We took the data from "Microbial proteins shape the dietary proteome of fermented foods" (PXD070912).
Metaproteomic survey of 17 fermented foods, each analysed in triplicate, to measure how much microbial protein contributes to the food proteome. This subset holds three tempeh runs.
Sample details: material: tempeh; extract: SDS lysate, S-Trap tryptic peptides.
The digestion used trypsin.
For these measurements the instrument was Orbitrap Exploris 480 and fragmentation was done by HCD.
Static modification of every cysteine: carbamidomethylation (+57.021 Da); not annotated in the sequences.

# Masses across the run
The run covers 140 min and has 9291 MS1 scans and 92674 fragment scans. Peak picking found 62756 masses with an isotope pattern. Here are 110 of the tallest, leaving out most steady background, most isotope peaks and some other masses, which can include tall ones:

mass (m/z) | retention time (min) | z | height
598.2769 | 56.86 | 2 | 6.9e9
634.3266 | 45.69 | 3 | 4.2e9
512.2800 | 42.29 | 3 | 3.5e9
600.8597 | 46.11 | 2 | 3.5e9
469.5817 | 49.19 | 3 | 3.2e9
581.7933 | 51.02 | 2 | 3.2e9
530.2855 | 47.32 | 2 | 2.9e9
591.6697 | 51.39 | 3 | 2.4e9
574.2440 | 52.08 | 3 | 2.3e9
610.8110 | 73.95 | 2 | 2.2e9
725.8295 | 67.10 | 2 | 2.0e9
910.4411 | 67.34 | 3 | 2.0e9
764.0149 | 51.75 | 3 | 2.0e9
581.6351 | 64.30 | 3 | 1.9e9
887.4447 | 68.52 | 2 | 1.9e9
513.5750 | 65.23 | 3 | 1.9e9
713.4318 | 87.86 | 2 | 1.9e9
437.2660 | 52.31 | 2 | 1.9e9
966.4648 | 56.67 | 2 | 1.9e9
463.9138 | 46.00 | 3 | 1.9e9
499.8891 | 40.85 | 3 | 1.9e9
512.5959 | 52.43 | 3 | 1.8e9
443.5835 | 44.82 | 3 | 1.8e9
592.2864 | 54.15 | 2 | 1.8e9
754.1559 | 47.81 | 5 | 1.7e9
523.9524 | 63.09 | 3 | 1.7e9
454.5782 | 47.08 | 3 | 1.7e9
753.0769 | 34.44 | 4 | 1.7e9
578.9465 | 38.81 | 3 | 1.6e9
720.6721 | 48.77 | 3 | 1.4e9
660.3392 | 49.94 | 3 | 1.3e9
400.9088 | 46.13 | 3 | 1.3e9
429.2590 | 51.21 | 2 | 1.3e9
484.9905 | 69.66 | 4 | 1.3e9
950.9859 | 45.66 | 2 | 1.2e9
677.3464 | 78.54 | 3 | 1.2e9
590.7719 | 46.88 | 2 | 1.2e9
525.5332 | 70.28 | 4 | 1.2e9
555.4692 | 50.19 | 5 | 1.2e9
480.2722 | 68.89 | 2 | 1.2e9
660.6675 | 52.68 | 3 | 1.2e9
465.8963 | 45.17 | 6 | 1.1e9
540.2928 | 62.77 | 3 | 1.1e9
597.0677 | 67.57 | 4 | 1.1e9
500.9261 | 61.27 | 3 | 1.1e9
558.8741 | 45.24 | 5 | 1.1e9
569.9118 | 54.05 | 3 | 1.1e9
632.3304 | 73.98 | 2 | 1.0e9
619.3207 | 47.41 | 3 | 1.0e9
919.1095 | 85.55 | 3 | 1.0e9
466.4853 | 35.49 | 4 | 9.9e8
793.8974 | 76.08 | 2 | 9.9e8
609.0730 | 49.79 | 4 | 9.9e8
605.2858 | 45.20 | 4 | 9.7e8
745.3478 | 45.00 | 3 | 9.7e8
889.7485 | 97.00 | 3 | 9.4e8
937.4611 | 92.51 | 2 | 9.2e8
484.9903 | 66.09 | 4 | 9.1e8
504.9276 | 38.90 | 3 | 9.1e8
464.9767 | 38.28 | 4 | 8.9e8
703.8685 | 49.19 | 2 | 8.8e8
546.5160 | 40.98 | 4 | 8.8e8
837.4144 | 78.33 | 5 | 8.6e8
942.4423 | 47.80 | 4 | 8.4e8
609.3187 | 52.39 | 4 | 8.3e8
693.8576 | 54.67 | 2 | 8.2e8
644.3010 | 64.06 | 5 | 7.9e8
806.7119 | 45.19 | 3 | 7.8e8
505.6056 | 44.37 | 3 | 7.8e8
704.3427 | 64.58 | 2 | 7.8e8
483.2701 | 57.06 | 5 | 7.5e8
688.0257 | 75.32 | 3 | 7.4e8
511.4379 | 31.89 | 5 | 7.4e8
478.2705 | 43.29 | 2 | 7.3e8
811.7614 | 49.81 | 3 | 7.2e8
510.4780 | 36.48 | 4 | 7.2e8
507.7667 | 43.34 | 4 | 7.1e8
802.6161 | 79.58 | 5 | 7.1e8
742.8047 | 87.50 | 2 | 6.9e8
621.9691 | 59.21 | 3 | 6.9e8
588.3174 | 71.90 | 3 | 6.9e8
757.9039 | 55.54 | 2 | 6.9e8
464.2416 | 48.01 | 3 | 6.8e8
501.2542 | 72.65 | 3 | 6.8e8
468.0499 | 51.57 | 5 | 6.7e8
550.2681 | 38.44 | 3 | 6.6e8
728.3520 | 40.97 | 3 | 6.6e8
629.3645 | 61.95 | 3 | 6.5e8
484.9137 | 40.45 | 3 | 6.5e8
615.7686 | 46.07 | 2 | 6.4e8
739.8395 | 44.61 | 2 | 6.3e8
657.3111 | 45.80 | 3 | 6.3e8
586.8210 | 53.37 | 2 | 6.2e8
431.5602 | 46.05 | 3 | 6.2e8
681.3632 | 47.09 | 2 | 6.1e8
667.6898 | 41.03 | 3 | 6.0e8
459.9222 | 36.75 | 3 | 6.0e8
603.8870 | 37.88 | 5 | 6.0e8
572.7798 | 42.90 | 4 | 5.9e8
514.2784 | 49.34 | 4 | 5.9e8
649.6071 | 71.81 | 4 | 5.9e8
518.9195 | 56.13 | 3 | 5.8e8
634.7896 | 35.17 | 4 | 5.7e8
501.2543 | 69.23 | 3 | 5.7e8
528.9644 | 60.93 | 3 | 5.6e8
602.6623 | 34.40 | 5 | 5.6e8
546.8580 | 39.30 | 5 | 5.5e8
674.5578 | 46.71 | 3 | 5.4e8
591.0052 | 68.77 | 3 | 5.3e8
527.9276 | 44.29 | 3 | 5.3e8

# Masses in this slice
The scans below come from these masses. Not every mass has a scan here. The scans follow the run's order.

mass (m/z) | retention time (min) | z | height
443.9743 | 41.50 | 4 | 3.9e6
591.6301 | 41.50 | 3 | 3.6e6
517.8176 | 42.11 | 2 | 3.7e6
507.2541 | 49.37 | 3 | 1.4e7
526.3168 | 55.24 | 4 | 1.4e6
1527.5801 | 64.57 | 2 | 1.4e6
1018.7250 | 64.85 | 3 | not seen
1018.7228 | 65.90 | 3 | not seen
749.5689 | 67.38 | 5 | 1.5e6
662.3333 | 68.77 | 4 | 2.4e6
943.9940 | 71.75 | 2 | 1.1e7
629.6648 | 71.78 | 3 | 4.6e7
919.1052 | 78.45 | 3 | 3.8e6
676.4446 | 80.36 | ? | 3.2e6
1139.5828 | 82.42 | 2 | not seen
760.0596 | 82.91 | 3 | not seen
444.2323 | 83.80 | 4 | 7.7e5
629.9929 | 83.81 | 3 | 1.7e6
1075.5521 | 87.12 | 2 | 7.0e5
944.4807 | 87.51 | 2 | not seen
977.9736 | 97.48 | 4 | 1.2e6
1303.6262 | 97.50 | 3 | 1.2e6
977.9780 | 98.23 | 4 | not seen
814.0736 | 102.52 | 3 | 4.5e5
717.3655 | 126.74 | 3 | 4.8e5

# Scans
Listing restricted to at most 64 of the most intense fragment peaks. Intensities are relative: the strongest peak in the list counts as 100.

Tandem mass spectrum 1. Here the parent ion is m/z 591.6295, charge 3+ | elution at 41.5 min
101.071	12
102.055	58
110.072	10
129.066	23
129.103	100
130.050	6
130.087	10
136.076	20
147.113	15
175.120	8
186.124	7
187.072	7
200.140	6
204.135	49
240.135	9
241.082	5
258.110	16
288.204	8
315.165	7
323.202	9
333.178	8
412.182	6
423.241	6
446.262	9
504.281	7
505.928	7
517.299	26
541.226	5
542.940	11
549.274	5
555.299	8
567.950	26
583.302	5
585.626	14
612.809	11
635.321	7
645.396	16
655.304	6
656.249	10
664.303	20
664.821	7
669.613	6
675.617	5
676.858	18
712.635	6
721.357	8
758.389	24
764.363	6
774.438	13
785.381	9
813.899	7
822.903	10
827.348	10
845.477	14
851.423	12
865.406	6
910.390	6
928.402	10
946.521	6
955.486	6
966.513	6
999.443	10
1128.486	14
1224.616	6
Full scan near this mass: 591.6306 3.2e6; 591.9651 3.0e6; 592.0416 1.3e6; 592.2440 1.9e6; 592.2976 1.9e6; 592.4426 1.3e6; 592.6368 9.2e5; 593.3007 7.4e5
Leading candidate: AGEYKDYTAEKAIEGK
Confidence: firm
Labelled peaks:
m/z 147.113: y(1) +K
m/z 204.135: y(2) +G
m/z 333.178: y(3) +E
m/z 446.262: y(4) +I
m/z 517.299: y(5) +A
m/z 645.396: y(6) +K
m/z 323.202: y(6)++
m/z 774.438: y(7) +E
m/z 845.477: y(8) +A
m/z 423.241: y(8)++
m/z 946.521: y(9) +T
m/z 555.299: y(10)++ +Y
m/z 1224.616: y(11) +D
m/z 612.809: y(11)++
m/z 676.858: y(12)++ +K
m/z 758.389: y(13)++ +Y
m/z 505.928: y(13)+++
m/z 822.903: y(14)++ +E
m/z 851.423: y(15)++ +G
m/z 567.950: y(15)+++
m/z 129.066: b(2) +AG
m/z 258.110: b(3) +E
m/z 549.274: b(5) +YK
m/z 664.303: b(6) +D
m/z 928.402: b(8) +YT
m/z 999.443: b(9) +A
m/z 1128.486: b(10) +E
m/z 785.381: b(14)++
m/z 129.103: y(1)-H2O
m/z 130.087: y(1)-NH3
m/z 186.124: y(2)-H2O
m/z 315.165: y(3)-H2O
m/z 910.390: b(8)-H2O
m/z 655.304: b(12)-H2O++
m/z 101.071: a(2)
m/z 585.626: parent-H2O+++
m/z 187.072: GE internal
m/z 200.140: KA internal
m/z 102.055: Imm-E
m/z 136.076: Imm-Y

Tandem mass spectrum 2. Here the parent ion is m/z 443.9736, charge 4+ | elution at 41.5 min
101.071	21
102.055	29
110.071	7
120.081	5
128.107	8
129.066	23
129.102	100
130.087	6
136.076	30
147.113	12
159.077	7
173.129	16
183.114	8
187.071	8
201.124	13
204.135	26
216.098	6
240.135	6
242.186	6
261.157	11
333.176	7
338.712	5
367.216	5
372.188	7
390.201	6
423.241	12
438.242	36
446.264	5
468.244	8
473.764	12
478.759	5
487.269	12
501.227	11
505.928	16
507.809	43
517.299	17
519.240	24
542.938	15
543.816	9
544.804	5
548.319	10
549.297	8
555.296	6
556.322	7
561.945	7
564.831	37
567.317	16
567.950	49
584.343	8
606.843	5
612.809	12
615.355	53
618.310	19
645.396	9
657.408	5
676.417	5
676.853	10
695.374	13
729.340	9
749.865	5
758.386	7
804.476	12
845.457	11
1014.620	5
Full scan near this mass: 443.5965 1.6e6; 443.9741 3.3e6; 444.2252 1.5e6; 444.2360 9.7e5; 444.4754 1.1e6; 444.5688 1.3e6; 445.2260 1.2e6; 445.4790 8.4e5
Same neutral mass as scan 1, in a different charge state and at about the same time. Shared peaks include that scan's y(6), y(8)++, y(10)++, y(11)++, y(12)++, y(13)++, y(13)+++ and y(15)+++.
Leading candidate: AGEYKDYTAEKAIEGK
Confidence: firm
Labelled peaks:
m/z 147.113: y(1) +K
m/z 204.135: y(2) +G
m/z 333.176: y(3) +E
m/z 446.264: y(4) +I
m/z 517.299: y(5) +A
m/z 645.396: y(6) +K
m/z 423.241: y(8)++ +AE
m/z 473.764: y(9)++ +T
m/z 555.296: y(10)++ +Y
m/z 612.809: y(11)++ +D
m/z 676.853: y(12)++ +K
m/z 758.386: y(13)++ +Y
m/z 505.928: y(13)+++
m/z 567.950: y(15)+++ +GE
m/z 129.066: b(2) +AG
m/z 129.102: y(1)-H2O
m/z 130.087: y(1)-NH3
m/z 101.071: a(2)
m/z 102.055: Imm-E
m/z 136.076: Imm-Y

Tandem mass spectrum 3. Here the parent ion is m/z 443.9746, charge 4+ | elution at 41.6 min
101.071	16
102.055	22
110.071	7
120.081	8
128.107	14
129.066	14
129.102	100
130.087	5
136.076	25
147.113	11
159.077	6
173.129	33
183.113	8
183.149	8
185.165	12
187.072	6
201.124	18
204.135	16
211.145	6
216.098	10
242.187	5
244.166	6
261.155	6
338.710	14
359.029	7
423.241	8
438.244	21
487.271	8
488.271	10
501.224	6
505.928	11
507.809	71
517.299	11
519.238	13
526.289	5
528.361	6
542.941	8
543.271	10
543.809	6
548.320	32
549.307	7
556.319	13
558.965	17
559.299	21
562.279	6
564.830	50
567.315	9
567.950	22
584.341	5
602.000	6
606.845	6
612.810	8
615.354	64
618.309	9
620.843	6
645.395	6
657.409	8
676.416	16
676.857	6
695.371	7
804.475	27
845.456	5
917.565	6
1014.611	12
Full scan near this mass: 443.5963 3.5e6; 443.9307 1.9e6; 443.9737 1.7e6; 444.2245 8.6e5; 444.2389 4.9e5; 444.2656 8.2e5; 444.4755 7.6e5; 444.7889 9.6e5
The same neutral mass as scan 1, at another charge and at about the same time. The peaks in common include that scan's y(2), y(5), y(6), y(8)++, y(11)++, y(12)++, y(13)+++ and y(15)+++.
Leading candidate: AGEYKDYTAEKAIEGK
Confidence: firm
Labelled peaks:
m/z 147.113: y(1) +K
m/z 204.135: y(2) +G
m/z 517.299: y(5) +AIE
m/z 645.395: y(6) +K
m/z 423.241: y(8)++ +AE
m/z 612.810: y(11)++ +DYT
m/z 676.857: y(12)++ +K
m/z 505.928: y(13)+++ +Y
m/z 567.950: y(15)+++ +GE
m/z 129.066: b(2) +AG
m/z 129.102: y(1)-H2O
m/z 130.087: y(1)-NH3
m/z 101.071: a(2)
m/z 102.055: Imm-E
m/z 136.076: Imm-Y
Another precursor seems to contribute: VTNPLFEKRPK [z=3] - b(2) 201.124, y(2) 244.166, y(4) 528.361, y(5) 657.409, y(6) 804.475, y(8) 1014.611

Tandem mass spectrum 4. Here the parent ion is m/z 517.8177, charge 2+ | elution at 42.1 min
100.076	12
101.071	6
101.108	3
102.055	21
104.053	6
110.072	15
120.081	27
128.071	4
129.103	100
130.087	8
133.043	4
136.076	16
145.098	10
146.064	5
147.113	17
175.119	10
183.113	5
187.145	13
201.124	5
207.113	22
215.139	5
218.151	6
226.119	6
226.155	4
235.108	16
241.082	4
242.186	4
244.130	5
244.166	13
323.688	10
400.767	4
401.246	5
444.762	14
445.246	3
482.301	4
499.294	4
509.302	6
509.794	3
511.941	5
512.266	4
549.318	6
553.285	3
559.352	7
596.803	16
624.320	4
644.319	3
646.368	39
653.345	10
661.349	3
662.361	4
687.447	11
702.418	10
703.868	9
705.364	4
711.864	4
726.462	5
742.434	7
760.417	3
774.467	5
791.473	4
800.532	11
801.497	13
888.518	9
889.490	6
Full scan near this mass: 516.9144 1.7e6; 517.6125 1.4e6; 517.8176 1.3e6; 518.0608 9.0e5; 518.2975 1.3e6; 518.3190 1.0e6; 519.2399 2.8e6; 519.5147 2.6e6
Leading candidate: AYLKTITPK
Confidence: firm
Labelled peaks:
m/z 147.113: y(1) +K
m/z 244.166: y(2) +P
m/z 559.352: y(5) +TIT
m/z 687.447: y(6) +K
m/z 800.532: y(7) +L
m/z 400.767: y(7)++
m/z 482.301: y(8)++ +Y
m/z 235.108: b(2) +AY
m/z 791.473: b(7)
m/z 888.518: b(8) +P
m/z 444.762: b(8)++
m/z 129.103: y(1)-H2O
m/z 130.087: y(1)-NH3
m/z 226.155: y(2)-H2O
m/z 207.113: a(2)
m/z 509.302: parent-NH3++
m/z 101.108: Imm-K
m/z 136.076: Imm-Y

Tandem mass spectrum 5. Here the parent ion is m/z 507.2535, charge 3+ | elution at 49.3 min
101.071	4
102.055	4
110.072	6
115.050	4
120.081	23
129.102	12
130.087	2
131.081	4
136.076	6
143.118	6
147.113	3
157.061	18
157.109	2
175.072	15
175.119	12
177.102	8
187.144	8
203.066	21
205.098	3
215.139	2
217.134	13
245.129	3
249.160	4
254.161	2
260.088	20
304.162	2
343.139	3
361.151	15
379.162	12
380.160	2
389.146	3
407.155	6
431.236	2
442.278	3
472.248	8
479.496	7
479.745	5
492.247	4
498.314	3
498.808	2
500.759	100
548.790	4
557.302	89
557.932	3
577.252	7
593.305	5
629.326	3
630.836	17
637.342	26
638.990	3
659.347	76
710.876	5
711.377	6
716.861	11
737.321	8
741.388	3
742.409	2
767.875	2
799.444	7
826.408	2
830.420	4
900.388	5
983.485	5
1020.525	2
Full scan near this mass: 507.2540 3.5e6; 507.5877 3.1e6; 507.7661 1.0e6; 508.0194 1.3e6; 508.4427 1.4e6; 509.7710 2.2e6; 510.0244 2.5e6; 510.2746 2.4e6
Leading candidate: SDGFIGGQCRGPLR
Confidence: firm
Labelled peaks:
m/z 175.119: y(1) +R
m/z 442.278: y(4) +GPL
m/z 472.248: y(8)++
m/z 500.759: y(9)++ +G
m/z 557.302: y(10)++ +I
m/z 630.836: y(11)++ +F
m/z 659.347: y(12)++ +G
m/z 716.861: y(13)++ +D
m/z 203.066: b(2) +SD
m/z 260.088: b(3) +G
m/z 407.155: b(4) +F
m/z 157.109: y(1)-H2O
m/z 741.388: y(6)-NH3
m/z 983.485: y(9)-NH3
m/z 492.247: y(9)-NH3++
m/z 548.790: y(10)-NH3++
m/z 389.146: b(4)-H2O
m/z 175.072: a(2)
m/z 379.162: a(4)
m/z 115.050: GG internal
m/z 177.102: GF-CO internal
m/z 205.098: GF internal
m/z 101.071: Imm-Q
m/z 120.081: Imm-F

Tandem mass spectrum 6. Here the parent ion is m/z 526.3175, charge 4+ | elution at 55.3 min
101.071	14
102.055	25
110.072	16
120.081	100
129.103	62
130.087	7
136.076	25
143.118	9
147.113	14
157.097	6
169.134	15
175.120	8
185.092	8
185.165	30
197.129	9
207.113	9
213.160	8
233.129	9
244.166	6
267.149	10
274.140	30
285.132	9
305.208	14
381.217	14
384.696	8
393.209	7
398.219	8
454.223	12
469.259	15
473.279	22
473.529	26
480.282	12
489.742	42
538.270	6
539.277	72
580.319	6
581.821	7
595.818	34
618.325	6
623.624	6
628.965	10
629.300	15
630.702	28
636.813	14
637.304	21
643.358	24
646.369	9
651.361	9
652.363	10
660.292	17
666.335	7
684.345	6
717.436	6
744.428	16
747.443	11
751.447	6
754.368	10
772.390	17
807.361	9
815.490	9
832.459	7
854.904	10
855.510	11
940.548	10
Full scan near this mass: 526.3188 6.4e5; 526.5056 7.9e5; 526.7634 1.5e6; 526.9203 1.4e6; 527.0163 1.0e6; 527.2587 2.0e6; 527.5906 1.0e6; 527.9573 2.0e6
Leading candidate: LVPYKIVNKDGKPYIQVK
Confidence: good
Labelled peaks:
m/z 147.113: y(1) +K
m/z 244.166: y(4)++ +IQV
m/z 747.443: y(6) +PY
m/z 751.447: y(13)++
m/z 815.490: y(14)++ +K
m/z 630.702: y(16)+++ +PY
m/z 213.160: b(2) +LV
m/z 473.279: b(4) +PY
m/z 129.103: y(1)-H2O
m/z 130.087: y(1)-NH3
m/z 185.165: a(2)
m/z 101.071: Imm-Q
m/z 136.076: Imm-Y

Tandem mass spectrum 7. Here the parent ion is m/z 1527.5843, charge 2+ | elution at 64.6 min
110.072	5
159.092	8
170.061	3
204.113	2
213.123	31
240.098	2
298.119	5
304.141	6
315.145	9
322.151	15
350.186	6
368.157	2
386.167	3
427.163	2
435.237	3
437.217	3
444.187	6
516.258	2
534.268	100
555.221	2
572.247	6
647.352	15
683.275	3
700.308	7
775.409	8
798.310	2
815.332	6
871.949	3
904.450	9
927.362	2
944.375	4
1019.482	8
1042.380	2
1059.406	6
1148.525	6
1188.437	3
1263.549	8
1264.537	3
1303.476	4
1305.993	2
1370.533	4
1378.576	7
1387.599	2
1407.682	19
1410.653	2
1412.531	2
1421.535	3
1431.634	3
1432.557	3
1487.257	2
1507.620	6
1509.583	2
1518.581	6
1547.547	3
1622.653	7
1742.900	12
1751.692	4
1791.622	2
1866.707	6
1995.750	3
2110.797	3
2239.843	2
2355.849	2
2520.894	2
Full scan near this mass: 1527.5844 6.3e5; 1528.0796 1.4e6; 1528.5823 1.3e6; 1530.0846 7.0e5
Leading candidate: WQEQQDEDEDEDEDDEDEQIPSHPP
Confidence: firm
Labelled peaks:
m/z 213.123: y(2) +PP
m/z 350.186: y(3) +H
m/z 437.217: y(4) +S
m/z 534.268: y(5) +P
m/z 647.352: y(6) +I
m/z 775.409: y(7) +Q
m/z 904.450: y(8) +E
m/z 1019.482: y(9) +D
m/z 1148.525: y(10) +E
m/z 1263.549: y(11) +D
m/z 1378.576: y(12) +D
m/z 1507.620: y(13) +E
m/z 1622.653: y(14) +D
m/z 1751.692: y(15) +E
m/z 1866.707: y(16) +D
m/z 1995.750: y(17) +E
m/z 2110.797: y(18) +D
m/z 2239.843: y(19) +E
m/z 1305.993: y(22)++ +QQD
m/z 315.145: b(2) +WQ
m/z 444.187: b(3) +E
m/z 572.247: b(4) +Q
m/z 700.308: b(5) +Q
m/z 815.332: b(6) +D
m/z 944.375: b(7) +E
m/z 1059.406: b(8) +D
m/z 1188.437: b(9) +E
m/z 1303.476: b(10) +D
m/z 1547.547: b(12) +ED
m/z 1791.622: b(14) +ED
m/z 2520.894: b(20)
m/z 1421.535: b(23)++ +PSH
m/z 516.258: y(5)-H2O
m/z 298.119: b(2)-NH3
m/z 427.163: b(3)-NH3
m/z 555.221: b(4)-NH3
m/z 683.275: b(5)-NH3
m/z 798.310: b(6)-NH3
m/z 927.362: b(7)-NH3
m/z 1042.380: b(8)-NH3
m/z 1412.531: b(23)-H2O++
m/z 1518.581: parent-H2O++
m/z 304.141: PSH-H2O internal
m/z 322.151: PSH internal
m/z 368.157: QEQ-H2O internal
m/z 386.167: QEQ internal
m/z 435.237: IPSH internal
m/z 110.072: Imm-H
m/z 159.092: Imm-W

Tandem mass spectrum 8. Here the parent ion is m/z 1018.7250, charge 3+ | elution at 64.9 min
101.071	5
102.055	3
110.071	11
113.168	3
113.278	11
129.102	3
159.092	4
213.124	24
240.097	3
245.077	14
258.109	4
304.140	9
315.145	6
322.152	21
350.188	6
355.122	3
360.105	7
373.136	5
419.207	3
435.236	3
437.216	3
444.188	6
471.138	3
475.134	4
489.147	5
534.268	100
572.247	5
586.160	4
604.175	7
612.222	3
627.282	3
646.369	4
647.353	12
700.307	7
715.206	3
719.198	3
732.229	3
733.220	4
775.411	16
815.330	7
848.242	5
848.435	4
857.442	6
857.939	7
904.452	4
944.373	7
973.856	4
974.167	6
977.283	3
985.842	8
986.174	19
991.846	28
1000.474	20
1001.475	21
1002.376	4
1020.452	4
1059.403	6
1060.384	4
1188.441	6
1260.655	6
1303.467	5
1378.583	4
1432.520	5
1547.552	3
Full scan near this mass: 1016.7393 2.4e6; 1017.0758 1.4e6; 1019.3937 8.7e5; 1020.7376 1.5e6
The same neutral mass as scan 7, at another charge and at about the same time. Recurring here: scan 7's b(12), y(2), y(4), y(5), y(6), y(7), y(8) and y(12).
Leading candidate: WQEQQDEDEDEDEDDEDEQIPSHPP
Confidence: firm
Labelled peaks:
m/z 213.124: y(2) +PP
m/z 437.216: y(4) +SH
m/z 534.268: y(5) +P
m/z 647.353: y(6) +I
m/z 775.411: y(7) +Q
m/z 904.452: y(8) +E
m/z 1378.583: y(12)
m/z 315.145: b(2) +WQ
m/z 444.188: b(3) +E
m/z 572.247: b(4) +Q
m/z 700.307: b(5) +Q
m/z 815.330: b(6) +D
m/z 944.373: b(7) +E
m/z 1059.403: b(8) +D
m/z 1188.441: b(9) +E
m/z 1303.467: b(10) +D
m/z 1432.520: b(11) +E
m/z 1547.552: b(12) +D
m/z 419.207: y(4)-H2O
m/z 1001.475: y(9)-H2O
m/z 240.097: QE-H2O internal
m/z 245.077: DE internal
m/z 258.109: QE internal
m/z 304.140: PSH-H2O internal
m/z 322.152: PSH internal
m/z 355.122: QDE-H2O internal
m/z 360.105: DED internal
m/z 373.136: QDE internal
m/z 435.236: IPSH internal
m/z 475.134: DEDD internal
m/z 489.147: DEDE internal
m/z 101.071: Imm-Q
m/z 102.055: Imm-E
m/z 110.071: Imm-H
m/z 159.092: Imm-W

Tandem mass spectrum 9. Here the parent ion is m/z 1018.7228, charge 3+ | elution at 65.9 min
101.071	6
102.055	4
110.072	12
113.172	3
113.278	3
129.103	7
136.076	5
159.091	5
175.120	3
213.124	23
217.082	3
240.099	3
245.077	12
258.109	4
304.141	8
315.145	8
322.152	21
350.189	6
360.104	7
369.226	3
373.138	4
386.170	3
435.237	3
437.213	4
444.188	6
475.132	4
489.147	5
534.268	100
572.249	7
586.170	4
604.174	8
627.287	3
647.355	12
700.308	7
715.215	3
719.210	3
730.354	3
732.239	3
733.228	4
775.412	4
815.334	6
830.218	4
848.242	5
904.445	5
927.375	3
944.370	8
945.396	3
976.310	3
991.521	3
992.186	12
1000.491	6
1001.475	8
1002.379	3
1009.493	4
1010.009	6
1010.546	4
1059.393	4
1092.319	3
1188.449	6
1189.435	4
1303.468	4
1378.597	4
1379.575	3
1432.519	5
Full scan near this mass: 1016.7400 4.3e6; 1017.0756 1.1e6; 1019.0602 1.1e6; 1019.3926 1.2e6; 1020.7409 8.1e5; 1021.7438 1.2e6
Same precursor as scan 8. The peaks in common include that scan's b(11), y(2), y(4), y(5), y(6), y(7), y(8) and y(12).
Leading candidate: WQEQQDEDEDEDEDDEDEQIPSHPP
Confidence: firm
Labelled peaks:
m/z 213.124: y(2) +PP
m/z 350.189: y(3) +H
m/z 437.213: y(4) +S
m/z 534.268: y(5) +P
m/z 647.355: y(6) +I
m/z 775.412: y(7) +Q
m/z 904.445: y(8) +E
m/z 1378.597: y(12)
m/z 315.145: b(2) +WQ
m/z 444.188: b(3) +E
m/z 572.249: b(4) +Q
m/z 700.308: b(5) +Q
m/z 815.334: b(6) +D
m/z 944.370: b(7) +E
m/z 1059.393: b(8) +D
m/z 1188.449: b(9) +E
m/z 1303.468: b(10) +D
m/z 1432.519: b(11) +E
m/z 1001.475: y(9)-H2O
m/z 217.082: DE-CO internal
m/z 240.099: QE-H2O internal
m/z 245.077: DE internal
m/z 258.109: QE internal
m/z 304.141: PSH-H2O internal
m/z 322.152: PSH internal
m/z 360.104: DED internal
m/z 373.138: QDE internal
m/z 386.170: QEQ internal
m/z 435.237: IPSH internal
m/z 475.132: DEDD internal
m/z 489.147: DEDE internal
m/z 101.071: Imm-Q
m/z 102.055: Imm-E
m/z 110.072: Imm-H
m/z 159.091: Imm-W

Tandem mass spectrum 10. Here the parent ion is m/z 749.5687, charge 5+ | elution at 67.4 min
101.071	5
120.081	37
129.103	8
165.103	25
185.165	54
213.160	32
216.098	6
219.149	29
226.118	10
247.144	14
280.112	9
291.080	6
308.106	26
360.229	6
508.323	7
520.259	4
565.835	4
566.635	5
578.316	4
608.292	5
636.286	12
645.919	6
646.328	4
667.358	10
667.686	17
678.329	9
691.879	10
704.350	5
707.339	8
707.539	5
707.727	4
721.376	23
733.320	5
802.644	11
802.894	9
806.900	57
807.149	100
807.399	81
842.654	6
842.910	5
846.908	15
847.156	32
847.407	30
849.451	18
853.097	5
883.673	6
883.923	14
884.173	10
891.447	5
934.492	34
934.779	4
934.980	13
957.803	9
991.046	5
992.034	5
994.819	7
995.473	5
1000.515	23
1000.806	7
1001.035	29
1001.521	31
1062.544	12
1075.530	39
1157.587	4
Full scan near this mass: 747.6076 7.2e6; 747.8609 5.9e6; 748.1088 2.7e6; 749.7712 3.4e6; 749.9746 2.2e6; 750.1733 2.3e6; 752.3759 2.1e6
Leading candidate: LVFCPQQAEDDKCGDIGISIDHDDGTRRLVVSK
Confidence: good
Labelled peaks:
m/z 508.323: y(9)++
m/z 565.835: y(10)++ +D
m/z 691.879: y(12)++ +HD
m/z 849.451: y(15)++ +SID
m/z 566.635: y(15)+++
m/z 991.046: y(18)++ +IGI
m/z 957.803: y(26)+++
m/z 1075.530: y(29)+++ +PQQ
m/z 213.160: b(2) +LV
m/z 360.229: b(3) +F
m/z 520.259: b(4) +C
m/z 129.103: y(1)-H2O
m/z 185.165: a(2)
m/z 101.071: Imm-Q
m/z 120.081: Imm-F

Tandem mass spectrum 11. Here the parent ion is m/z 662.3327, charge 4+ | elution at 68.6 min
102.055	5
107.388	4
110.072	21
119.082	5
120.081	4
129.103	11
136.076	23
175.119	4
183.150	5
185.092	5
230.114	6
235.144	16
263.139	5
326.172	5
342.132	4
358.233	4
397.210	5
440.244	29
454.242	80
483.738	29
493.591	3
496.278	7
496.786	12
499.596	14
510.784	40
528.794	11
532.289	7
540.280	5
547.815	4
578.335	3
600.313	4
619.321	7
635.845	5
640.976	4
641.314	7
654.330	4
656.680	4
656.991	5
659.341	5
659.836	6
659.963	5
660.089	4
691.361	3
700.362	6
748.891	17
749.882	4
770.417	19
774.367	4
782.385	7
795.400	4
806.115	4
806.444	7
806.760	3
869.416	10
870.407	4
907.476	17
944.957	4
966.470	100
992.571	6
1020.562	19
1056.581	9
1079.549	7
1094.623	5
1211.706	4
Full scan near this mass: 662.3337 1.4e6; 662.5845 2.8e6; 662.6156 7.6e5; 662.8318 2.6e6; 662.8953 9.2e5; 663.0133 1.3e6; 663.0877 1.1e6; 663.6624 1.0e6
Leading candidate: VYPLDAVYDNPEDVPEDVKANKR
Confidence: good
Labelled peaks:
m/z 175.119: y(1) +R
m/z 358.233: y(6)++
m/z 1056.581: y(9) +PED
m/z 528.794: y(9)++
m/z 635.845: y(11)++ +DV
m/z 700.362: y(12)++ +E
m/z 748.891: y(13)++ +P
m/z 499.596: y(13)+++
m/z 944.957: y(16)++ +YDN
m/z 795.400: y(21)+++
m/z 263.139: b(2) +VY
m/z 659.341: b(6)
m/z 691.361: y(12)-H2O++
m/z 235.144: a(2)
m/z 102.055: Imm-E
m/z 136.076: Imm-Y

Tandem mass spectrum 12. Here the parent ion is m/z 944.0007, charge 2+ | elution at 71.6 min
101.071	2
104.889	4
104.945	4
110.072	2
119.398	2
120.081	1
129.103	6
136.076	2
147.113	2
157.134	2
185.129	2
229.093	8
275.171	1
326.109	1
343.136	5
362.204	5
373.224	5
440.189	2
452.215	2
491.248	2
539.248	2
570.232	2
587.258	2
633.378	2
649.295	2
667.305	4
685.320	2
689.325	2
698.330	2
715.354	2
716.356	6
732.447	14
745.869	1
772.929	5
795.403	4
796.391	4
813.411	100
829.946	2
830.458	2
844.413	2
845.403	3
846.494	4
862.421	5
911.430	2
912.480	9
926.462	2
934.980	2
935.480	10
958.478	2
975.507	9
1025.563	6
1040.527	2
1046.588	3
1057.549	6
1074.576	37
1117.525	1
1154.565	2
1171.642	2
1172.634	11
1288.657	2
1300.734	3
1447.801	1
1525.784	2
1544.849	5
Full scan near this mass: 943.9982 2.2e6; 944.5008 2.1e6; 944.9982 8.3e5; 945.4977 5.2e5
Leading candidate: NNNPFKFLVPPQESQK
Confidence: good
Labelled peaks:
m/z 147.113: y(1) +K
m/z 275.171: y(2) +Q
m/z 362.204: y(3) +S
m/z 491.248: y(4) +E
m/z 716.356: y(6) +PQ
m/z 813.411: y(7) +P
m/z 912.480: y(8) +V
m/z 1025.563: y(9) +L
m/z 1172.634: y(10) +F
m/z 1300.734: y(11) +K
m/z 1447.801: y(12) +F
m/z 1544.849: y(13) +P
m/z 772.929: y(13)++
m/z 829.946: y(14)++ +N
m/z 229.093: b(2) +NN
m/z 343.136: b(3) +N
m/z 440.189: b(4) +P
m/z 587.258: b(5) +F
m/z 715.354: b(6) +K
m/z 862.421: b(7) +F
m/z 975.507: b(8) +L
m/z 1074.576: b(9) +V
m/z 1525.784: b(13)
m/z 129.103: y(1)-H2O
m/z 795.403: y(7)-H2O
m/z 796.391: y(7)-NH3
m/z 326.109: b(3)-NH3
m/z 570.232: b(5)-NH3
m/z 698.330: b(6)-NH3
m/z 844.413: b(7)-H2O
m/z 845.403: b(7)-NH3
m/z 958.478: b(8)-NH3
m/z 1057.549: b(9)-NH3
m/z 934.980: parent-H2O++
m/z 935.480: parent-NH3++
m/z 373.224: PFK internal
m/z 452.215: PPQE internal
m/z 539.248: PPQES internal
m/z 633.378: PFKFL internal
m/z 667.305: PPQESQ internal
m/z 732.447: PFKFLV internal
m/z 101.071: Imm-Q
m/z 120.081: Imm-F

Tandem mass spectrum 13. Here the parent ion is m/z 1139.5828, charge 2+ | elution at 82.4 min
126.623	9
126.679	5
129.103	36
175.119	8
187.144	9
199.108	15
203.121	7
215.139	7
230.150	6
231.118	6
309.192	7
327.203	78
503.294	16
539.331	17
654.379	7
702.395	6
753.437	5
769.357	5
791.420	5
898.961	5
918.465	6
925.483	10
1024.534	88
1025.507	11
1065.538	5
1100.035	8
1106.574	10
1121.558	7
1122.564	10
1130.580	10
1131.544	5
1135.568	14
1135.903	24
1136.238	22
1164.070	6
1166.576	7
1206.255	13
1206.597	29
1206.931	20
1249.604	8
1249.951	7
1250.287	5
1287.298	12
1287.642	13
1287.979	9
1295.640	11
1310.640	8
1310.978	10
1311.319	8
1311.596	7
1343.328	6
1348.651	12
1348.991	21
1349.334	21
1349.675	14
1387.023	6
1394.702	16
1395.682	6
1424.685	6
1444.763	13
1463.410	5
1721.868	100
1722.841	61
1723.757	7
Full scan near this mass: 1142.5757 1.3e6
Leading candidate: MVPTKPMVVETFSEYPPLGR
Confidence: firm
Labelled peaks:
m/z 175.119: y(1) +R
m/z 539.331: y(5)
m/z 702.395: y(6) +Y
m/z 918.465: y(8) +SE
m/z 1065.538: y(9) +F
m/z 1166.576: y(10) +T
m/z 1295.640: y(11) +E
m/z 1394.702: y(12) +V
m/z 1721.868: y(15) +PMV
m/z 925.483: y(16)++ +K
m/z 1024.534: y(18)++ +PT
m/z 231.118: b(2) +MV
m/z 203.121: a(2)
m/z 1130.580: parent-H2O++
m/z 309.192: PTK-H2O internal
m/z 327.203: PTK internal

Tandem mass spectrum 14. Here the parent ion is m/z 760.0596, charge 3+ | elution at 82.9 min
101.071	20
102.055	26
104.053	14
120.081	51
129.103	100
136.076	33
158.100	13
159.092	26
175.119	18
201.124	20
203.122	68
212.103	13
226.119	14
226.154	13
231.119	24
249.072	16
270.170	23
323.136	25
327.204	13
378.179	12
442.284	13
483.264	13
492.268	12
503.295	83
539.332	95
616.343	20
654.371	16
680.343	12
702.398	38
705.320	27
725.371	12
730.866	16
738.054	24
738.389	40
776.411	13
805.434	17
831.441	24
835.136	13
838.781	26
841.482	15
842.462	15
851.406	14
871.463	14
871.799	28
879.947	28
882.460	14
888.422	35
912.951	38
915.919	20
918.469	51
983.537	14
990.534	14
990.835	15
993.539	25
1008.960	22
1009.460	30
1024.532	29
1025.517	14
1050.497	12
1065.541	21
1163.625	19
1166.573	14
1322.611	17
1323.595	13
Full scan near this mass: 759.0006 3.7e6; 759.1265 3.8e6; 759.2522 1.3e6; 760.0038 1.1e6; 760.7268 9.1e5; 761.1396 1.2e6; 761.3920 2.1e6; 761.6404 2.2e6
The same neutral mass as scan 13, at another charge and at about the same time. Recurring here: scan 13's b(2), y(1), y(5), y(6), y(8), y(9), y(10) and y(18)++.
Leading candidate: MVPTKPMVVETFSEYPPLGR
Confidence: firm
Labelled peaks:
m/z 175.119: y(1) +R
m/z 442.284: y(4) +PLG
m/z 539.332: y(5) +P
m/z 270.170: y(5)++
m/z 702.398: y(6) +Y
m/z 831.441: y(7) +E
m/z 918.469: y(8) +S
m/z 1065.541: y(9) +F
m/z 1166.573: y(10) +T
m/z 1024.532: y(18)++
m/z 231.119: b(2) +MV
m/z 654.371: b(6)
m/z 983.537: b(9) +MVV
m/z 492.268: b(9)++
m/z 738.389: y(13)-H2O++
m/z 483.264: b(9)-H2O++
m/z 203.122: a(2)
m/z 327.204: PTK internal
m/z 102.055: Imm-E
m/z 104.053: Imm-M
m/z 120.081: Imm-F
m/z 136.076: Imm-Y

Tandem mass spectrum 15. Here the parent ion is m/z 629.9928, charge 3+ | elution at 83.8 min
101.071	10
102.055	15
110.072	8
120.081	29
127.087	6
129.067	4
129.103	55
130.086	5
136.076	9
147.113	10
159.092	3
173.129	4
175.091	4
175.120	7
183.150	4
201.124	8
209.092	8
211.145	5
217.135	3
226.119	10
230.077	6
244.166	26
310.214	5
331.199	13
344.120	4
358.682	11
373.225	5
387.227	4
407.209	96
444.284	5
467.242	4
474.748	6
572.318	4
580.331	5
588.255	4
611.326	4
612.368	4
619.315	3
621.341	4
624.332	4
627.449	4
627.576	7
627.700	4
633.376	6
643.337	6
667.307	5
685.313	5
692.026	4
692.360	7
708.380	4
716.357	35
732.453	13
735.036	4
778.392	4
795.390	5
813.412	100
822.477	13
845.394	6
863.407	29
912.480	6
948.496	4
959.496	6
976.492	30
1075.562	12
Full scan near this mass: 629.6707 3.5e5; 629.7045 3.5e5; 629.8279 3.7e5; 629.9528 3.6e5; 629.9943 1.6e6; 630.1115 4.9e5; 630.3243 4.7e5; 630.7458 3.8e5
Against scan 12, this peptide measures about 0.97 Da heavier. Recurring here: scan 12's y(1), y(6), y(7) and y(8). Shifted by that mass: scan 12's b(7) to 863.407, b(8) to 976.492, b(9) to 1075.562.
Leading candidate: N(+0.98)NNPFKFLVPPQESQK
Confidence: tentative
Other possibilities: NN(+0.98)NPFKFLVPPQESQK [tentative]
Same sequence; the site is what is uncertain.
Labelled peaks (first sequence):
m/z 147.113: y(1) +K
m/z 716.357: y(6)
m/z 358.682: y(6)++
m/z 813.412: y(7) +P
m/z 407.209: y(7)++
m/z 912.480: y(8) +V
m/z 230.077: b(2) +N(+0.98)N
m/z 344.120: b(3) +N
m/z 863.407: b(7)
m/z 976.492: b(8) +L
m/z 1075.562: b(9) +V
m/z 129.103: y(1)-H2O
m/z 130.086: y(1)-NH3
m/z 845.394: b(7)-H2O
m/z 948.496: a(8)
m/z 226.119: PQ internal
m/z 310.214: LVP internal
m/z 373.225: PFK internal
m/z 633.376: PFKFL internal
m/z 667.307: PPQESQ internal
m/z 101.071: Imm-Q
m/z 102.055: Imm-E
m/z 120.081: Imm-F

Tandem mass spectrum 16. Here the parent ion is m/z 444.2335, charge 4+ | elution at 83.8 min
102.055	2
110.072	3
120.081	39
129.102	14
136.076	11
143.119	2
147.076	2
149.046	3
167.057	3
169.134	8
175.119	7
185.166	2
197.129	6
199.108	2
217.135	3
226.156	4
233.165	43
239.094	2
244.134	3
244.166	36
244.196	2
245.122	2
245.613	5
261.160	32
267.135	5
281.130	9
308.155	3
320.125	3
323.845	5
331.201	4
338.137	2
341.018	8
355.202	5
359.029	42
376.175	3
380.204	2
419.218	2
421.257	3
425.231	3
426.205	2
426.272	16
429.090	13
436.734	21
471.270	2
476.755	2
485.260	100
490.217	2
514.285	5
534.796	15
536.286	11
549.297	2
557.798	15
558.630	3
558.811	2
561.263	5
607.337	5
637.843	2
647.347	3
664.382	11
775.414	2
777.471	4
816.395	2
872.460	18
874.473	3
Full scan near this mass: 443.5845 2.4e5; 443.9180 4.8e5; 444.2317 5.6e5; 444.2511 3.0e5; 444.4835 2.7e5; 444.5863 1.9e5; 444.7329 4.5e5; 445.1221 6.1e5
Leading candidate: THHNAVSSYIKDVFR
Confidence: firm
Labelled peaks:
m/z 175.119: y(1) +R
m/z 421.257: y(3) +VF
m/z 536.286: y(4) +D
m/z 664.382: y(5) +K
m/z 777.471: y(6) +I
m/z 514.285: y(8)++ +SY
m/z 557.798: y(9)++ +S
m/z 607.337: y(10)++ +V
m/z 376.175: b(3) +THH
m/z 490.217: b(4) +N
m/z 245.613: b(4)++
m/z 561.263: b(5) +A
m/z 281.130: b(5)++
m/z 647.347: y(5)-NH3
m/z 549.297: y(9)-NH3++
m/z 816.395: b(8)-H2O
m/z 320.125: SSY-H2O internal
m/z 338.137: SSY internal
m/z 110.072: Imm-H
m/z 120.081: Imm-F
m/z 136.076: Imm-Y

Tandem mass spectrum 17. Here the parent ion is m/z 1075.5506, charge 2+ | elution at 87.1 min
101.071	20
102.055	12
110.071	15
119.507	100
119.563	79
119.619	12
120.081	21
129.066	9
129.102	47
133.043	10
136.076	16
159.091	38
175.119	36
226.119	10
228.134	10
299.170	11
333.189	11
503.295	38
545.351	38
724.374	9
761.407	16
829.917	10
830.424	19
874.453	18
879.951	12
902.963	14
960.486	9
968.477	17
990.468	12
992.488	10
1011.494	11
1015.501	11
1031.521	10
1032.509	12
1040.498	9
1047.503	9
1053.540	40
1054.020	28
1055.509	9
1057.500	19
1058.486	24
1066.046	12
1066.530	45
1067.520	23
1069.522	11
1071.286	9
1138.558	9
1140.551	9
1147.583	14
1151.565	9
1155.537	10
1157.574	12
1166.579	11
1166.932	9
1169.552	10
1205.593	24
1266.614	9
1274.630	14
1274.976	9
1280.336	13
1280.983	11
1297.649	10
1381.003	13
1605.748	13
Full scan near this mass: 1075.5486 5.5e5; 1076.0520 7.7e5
Leading candidate: TLMGPELSAAFGVSEDTLRR
Confidence: good
Labelled peaks:
m/z 175.119: y(1) +R
m/z 545.351: y(4) +TLR
m/z 761.407: y(14)++
m/z 874.453: y(16)++ +PE
m/z 902.963: y(17)++ +G
m/z 968.477: y(18)++ +M
m/z 1605.748: b(16)
m/z 724.374: b(7)-H2O
m/z 1157.574: b(12)-H2O
m/z 102.055: Imm-E
m/z 120.081: Imm-F

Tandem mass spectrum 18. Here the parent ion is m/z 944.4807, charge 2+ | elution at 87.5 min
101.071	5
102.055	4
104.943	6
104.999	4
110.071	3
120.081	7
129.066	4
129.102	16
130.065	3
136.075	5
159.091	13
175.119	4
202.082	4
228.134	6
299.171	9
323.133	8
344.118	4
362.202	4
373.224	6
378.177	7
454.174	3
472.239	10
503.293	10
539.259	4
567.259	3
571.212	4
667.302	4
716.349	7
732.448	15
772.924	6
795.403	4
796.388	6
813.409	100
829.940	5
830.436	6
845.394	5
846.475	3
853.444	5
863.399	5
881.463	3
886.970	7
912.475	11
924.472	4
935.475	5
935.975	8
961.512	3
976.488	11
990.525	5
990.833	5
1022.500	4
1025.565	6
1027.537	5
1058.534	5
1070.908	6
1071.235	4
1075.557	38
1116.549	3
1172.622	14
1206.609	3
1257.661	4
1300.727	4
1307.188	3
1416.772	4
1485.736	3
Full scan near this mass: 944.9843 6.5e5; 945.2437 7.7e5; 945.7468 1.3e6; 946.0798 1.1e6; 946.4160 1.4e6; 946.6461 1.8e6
Compared with scan 12, the neutral mass is about 0.96 Da heavier. The peaks in common include that scan's y(3), y(7), y(8), y(9), y(11), y(13)++ and y(14)++. Moved by the same mass: that scan's b(7) to 863.399, b(8) to 976.488, b(9) to 1075.557.
Leading candidate: N(+0.98)NNPFKFLVPPQESQK
Confidence: fair
Other possibilities: NN(+0.98)NPFKFLVPPQESQK [speculative]
Same sequence; the site is what is uncertain.
Labelled peaks (first sequence):
m/z 362.202: y(3) +SQK
m/z 813.409: y(7)
m/z 912.475: y(8) +V
m/z 1025.565: y(9) +L
m/z 1300.727: y(11) +KF
m/z 772.924: y(13)++ +PF
m/z 829.940: y(14)++ +N
m/z 886.970: y(15)++ +N
m/z 344.118: b(3) +N(+0.98)NN
m/z 863.399: b(7)
m/z 976.488: b(8) +L
m/z 1075.557: b(9) +V
m/z 1172.622: b(10) +P
m/z 129.102: y(1)-H2O
m/z 795.403: y(7)-H2O
m/z 796.388: y(7)-NH3
m/z 571.212: b(5)-NH3
m/z 845.394: b(7)-H2O
m/z 1058.534: b(9)-NH3
m/z 202.082: a(2)
m/z 935.475: parent-H2O++
m/z 935.975: parent-NH3++
m/z 373.224: PFK internal
m/z 667.302: PPQESQ internal
m/z 732.448: PFKFLV internal
m/z 101.071: Imm-Q
m/z 102.055: Imm-E
m/z 120.081: Imm-F
m/z 830.436: y(14)++ iso1

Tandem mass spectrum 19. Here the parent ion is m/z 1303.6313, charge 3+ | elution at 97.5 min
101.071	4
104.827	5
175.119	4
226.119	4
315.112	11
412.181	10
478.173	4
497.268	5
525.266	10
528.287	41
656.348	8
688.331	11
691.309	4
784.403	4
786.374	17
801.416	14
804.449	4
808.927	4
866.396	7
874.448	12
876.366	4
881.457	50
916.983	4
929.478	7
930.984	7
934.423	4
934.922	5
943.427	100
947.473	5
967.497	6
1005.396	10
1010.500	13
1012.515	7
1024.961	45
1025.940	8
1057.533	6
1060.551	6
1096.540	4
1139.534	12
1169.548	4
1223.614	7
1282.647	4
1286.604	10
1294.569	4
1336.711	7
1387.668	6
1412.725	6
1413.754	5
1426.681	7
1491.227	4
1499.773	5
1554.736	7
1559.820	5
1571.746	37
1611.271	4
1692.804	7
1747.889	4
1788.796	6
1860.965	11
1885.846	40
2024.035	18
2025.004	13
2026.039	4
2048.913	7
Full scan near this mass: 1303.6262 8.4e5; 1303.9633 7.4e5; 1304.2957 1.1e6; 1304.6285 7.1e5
Leading candidate: GPQEIYIQQGKGIFGMIYPGCPSTFEEPQQPQQR
Confidence: firm
Labelled peaks:
m/z 175.119: y(1) +R
m/z 528.287: y(4) +PQQ
m/z 656.348: y(5) +Q
m/z 784.403: y(6) +Q
m/z 881.457: y(7) +P
m/z 1010.500: y(8) +E
m/z 1139.534: y(9) +E
m/z 1286.604: y(10) +F
m/z 1387.668: y(11) +T
m/z 1571.746: y(13) +PS
m/z 786.374: y(13)++
m/z 866.396: y(14)++ +C
m/z 1788.796: y(15) +G
m/z 1885.846: y(16) +P
m/z 943.427: y(16)++
m/z 2048.913: y(17) +Y
m/z 1024.961: y(17)++
m/z 1426.681: y(25)++
m/z 1554.736: y(27)++ +QQ
m/z 1611.271: y(28)++ +I
m/z 1692.804: y(29)++ +Y
m/z 412.181: b(4)
m/z 525.266: b(5) +I
m/z 688.331: b(6) +Y
m/z 801.416: b(7) +I
m/z 929.478: b(8) +Q
m/z 1057.533: b(9) +Q
m/z 1559.820: b(14)
m/z 808.927: b(15)++ +G
m/z 1747.889: b(16) +M
m/z 874.448: b(16)++
m/z 1860.965: b(17) +I
m/z 930.984: b(17)++
m/z 2024.035: b(18) +Y
m/z 1012.515: b(18)++
m/z 934.423: y(16)-H2O++
m/z 934.922: y(16)-NH3++
m/z 1096.540: b(10)-H2O
m/z 1282.647: b(12)-NH3
m/z 497.268: a(5)
m/z 226.119: PQ internal
m/z 315.112: PGC internal
m/z 478.173: YPGC internal
m/z 101.071: Imm-Q

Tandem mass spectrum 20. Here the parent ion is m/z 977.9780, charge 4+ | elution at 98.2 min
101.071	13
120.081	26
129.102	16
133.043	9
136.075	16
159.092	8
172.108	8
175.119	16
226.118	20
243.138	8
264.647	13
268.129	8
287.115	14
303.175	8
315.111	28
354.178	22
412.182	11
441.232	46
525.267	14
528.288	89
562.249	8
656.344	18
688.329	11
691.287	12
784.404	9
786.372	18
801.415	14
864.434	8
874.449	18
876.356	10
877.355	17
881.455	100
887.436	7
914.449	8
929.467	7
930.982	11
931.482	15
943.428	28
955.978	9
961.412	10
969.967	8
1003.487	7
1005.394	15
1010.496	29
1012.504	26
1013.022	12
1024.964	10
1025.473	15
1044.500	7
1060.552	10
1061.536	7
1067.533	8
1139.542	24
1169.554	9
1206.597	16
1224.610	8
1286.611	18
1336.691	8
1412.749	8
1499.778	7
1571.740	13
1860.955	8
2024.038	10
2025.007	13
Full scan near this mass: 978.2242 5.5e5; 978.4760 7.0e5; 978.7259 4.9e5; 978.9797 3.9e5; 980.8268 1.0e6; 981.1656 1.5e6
The same neutral mass as scan 19, at another charge. The peaks in common include that scan's y(7), y(8), y(9), y(10), y(13), y(13)++, y(16)++ and y(17)++.
Leading candidate: GPQEIYIQQGKGIFGMIYPGCPSTFEEPQQPQQR
Confidence: firm
Labelled peaks:
m/z 175.119: y(1) +R
m/z 303.175: y(2) +Q
m/z 528.288: y(4) +PQ
m/z 264.647: y(4)++
m/z 656.344: y(5) +Q
m/z 784.404: y(6) +Q
m/z 881.455: y(7) +P
m/z 441.232: y(7)++
m/z 1010.496: y(8) +E
m/z 1139.542: y(9) +E
m/z 1286.611: y(10) +F
m/z 1571.740: y(13) +PST
m/z 786.372: y(13)++
m/z 943.428: y(16)++ +PGC
m/z 1024.964: y(17)++ +Y
m/z 412.182: b(4)
m/z 525.267: b(5) +I
m/z 688.329: b(6) +Y
m/z 801.415: b(7) +I
m/z 929.467: b(8) +Q
m/z 1412.749: b(13)
m/z 874.449: b(16)++ +FGM
m/z 1860.955: b(17) +I
m/z 930.982: b(17)++
m/z 2024.038: b(18) +Y
m/z 1012.504: b(18)++
m/z 1169.554: b(21)++ +PGC
m/z 864.434: y(7)-NH3
m/z 226.118: PQ internal
m/z 315.111: PGC internal
m/z 354.178: PQQ internal
m/z 562.249: PSTFE internal
m/z 691.287: PSTFEE internal
m/z 101.071: Imm-Q
m/z 120.081: Imm-F
m/z 133.043: Imm-C(cam)
m/z 136.075: Imm-Y
m/z 931.482: b(17)++ iso1
m/z 1025.473: y(17)++ iso1

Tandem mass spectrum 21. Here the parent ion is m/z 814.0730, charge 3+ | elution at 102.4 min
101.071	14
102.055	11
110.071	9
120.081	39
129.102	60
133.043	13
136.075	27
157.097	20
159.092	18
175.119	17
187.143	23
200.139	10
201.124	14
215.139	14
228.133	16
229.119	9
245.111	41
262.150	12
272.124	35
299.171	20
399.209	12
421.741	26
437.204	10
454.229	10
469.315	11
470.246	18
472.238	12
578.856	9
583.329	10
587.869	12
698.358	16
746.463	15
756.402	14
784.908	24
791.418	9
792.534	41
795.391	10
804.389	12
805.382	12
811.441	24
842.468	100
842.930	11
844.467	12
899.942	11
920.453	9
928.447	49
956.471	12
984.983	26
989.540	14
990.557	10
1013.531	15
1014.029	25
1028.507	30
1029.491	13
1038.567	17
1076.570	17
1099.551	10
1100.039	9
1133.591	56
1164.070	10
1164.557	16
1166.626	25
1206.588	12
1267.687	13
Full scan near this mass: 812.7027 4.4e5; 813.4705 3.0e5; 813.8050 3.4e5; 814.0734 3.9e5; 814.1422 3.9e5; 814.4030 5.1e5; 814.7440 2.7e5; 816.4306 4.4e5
Leading candidate: GVDLSLGDDGPFTGANILDIAHSR
Confidence: firm
Labelled peaks:
m/z 175.119: y(1) +R
m/z 262.150: y(2) +S
m/z 399.209: y(3) +H
m/z 470.246: y(4) +A
m/z 583.329: y(5) +I
m/z 698.358: y(6) +D
m/z 811.441: y(7) +L
m/z 1038.567: y(9) +NI
m/z 1166.626: y(11) +GA
m/z 756.402: y(14)++ +PFT
m/z 784.908: y(15)++ +G
m/z 899.942: y(17)++ +DD
m/z 928.447: y(18)++ +G
m/z 984.983: y(19)++ +L
m/z 1028.507: y(20)++ +S
m/z 157.097: b(2) +GV
m/z 272.124: b(3) +D
m/z 472.238: b(5) +LS
m/z 454.229: b(5)-H2O
m/z 129.102: a(2)
m/z 200.139: NI-CO internal
m/z 201.124: LS internal
m/z 228.133: NI internal
m/z 229.119: DL internal
m/z 299.171: ANI internal
m/z 110.071: Imm-H
m/z 120.081: Imm-F
Another precursor seems to contribute: KLNLPILPTTTIGSFPQTVELR [z=3] - b(4) 469.315, b(7) 792.534, y(7) 842.468, y(8) 989.540, y(9) 1076.570, y(10) 1133.591

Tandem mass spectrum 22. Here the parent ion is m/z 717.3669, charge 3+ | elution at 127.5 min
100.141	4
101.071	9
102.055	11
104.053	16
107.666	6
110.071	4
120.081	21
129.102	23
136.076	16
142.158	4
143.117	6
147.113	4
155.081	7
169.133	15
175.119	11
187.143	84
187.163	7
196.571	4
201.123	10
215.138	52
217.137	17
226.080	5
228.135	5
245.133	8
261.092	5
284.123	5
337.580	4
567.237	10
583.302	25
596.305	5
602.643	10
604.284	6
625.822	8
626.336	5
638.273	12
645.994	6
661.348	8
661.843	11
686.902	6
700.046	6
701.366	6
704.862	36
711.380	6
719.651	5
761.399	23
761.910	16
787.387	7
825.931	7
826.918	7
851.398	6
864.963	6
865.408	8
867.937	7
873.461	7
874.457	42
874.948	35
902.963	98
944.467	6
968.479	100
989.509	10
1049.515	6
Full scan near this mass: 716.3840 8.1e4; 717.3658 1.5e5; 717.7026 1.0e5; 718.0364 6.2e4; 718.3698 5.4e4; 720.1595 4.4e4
The same neutral mass as scan 17, at another charge, but 40 min later. Recurring here: that scan's y(1), y(14)++, y(16)++, y(17)++ and y(18)++.
Leading candidate: TLMGPELSAAFGVSEDTLRR
Confidence: good
Labelled peaks:
m/z 175.119: y(1) +R
m/z 625.822: y(11)++
m/z 661.348: y(12)++ +A
m/z 704.862: y(13)++ +S
m/z 761.399: y(14)++ +L
m/z 825.931: y(15)++ +E
m/z 874.457: y(16)++ +P
m/z 902.963: y(17)++ +G
m/z 968.479: y(18)++ +M
m/z 645.994: y(18)+++
m/z 215.138: b(2) +TL
m/z 187.143: a(2)
m/z 155.081: GP internal
m/z 201.123: LS internal
m/z 217.137: LM-CO internal
m/z 245.133: LM internal
m/z 284.123: GPE internal
m/z 102.055: Imm-E
m/z 104.053: Imm-M
m/z 120.081: Imm-F

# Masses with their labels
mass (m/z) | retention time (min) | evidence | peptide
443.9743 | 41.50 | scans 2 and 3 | AGEYKDYTAEKAIEGK
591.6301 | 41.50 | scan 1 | AGEYKDYTAEKAIEGK
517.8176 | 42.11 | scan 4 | AYLKTITPK
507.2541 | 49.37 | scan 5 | SDGFIGGQCRGPLR
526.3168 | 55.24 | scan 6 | LVPYKIVNKDGKPYIQVK
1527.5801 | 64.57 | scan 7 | WQEQQDEDEDEDEDDEDEQIPSHPP
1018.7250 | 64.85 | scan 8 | WQEQQDEDEDEDEDDEDEQIPSHPP
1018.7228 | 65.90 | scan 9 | WQEQQDEDEDEDEDDEDEQIPSHPP
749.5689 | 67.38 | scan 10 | LVFCPQQAEDDKCGDIGISIDHDDGTRRLVVSK
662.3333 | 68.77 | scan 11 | VYPLDAVYDNPEDVPEDVKANKR
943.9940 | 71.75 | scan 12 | NNNPFKFLVPPQESQK
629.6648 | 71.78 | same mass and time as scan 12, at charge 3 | NNNPFKFLVPPQESQK
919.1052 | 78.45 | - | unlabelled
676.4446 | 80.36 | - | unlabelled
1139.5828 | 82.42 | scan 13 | MVPTKPMVVETFSEYPPLGR
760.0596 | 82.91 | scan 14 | MVPTKPMVVETFSEYPPLGR
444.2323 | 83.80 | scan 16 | THHNAVSSYIKDVFR
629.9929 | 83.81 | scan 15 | N(+0.98)NNPFKFLVPPQESQK (site uncertain)
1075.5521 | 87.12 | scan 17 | TLMGPELSAAFGVSEDTLRR
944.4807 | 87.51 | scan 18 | N(+0.98)NNPFKFLVPPQESQK (site uncertain)
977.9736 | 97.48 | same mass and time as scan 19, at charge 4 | GPQEIYIQQGKGIFGMIYPGCPSTFEEPQQPQQR
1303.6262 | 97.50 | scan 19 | GPQEIYIQQGKGIFGMIYPGCPSTFEEPQQPQQR
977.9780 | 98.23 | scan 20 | GPQEIYIQQGKGIFGMIYPGCPSTFEEPQQPQQR
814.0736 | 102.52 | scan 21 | GVDLSLGDDGPFTGANILDIAHSR
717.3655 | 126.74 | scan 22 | TLMGPELSAAFGVSEDTLRR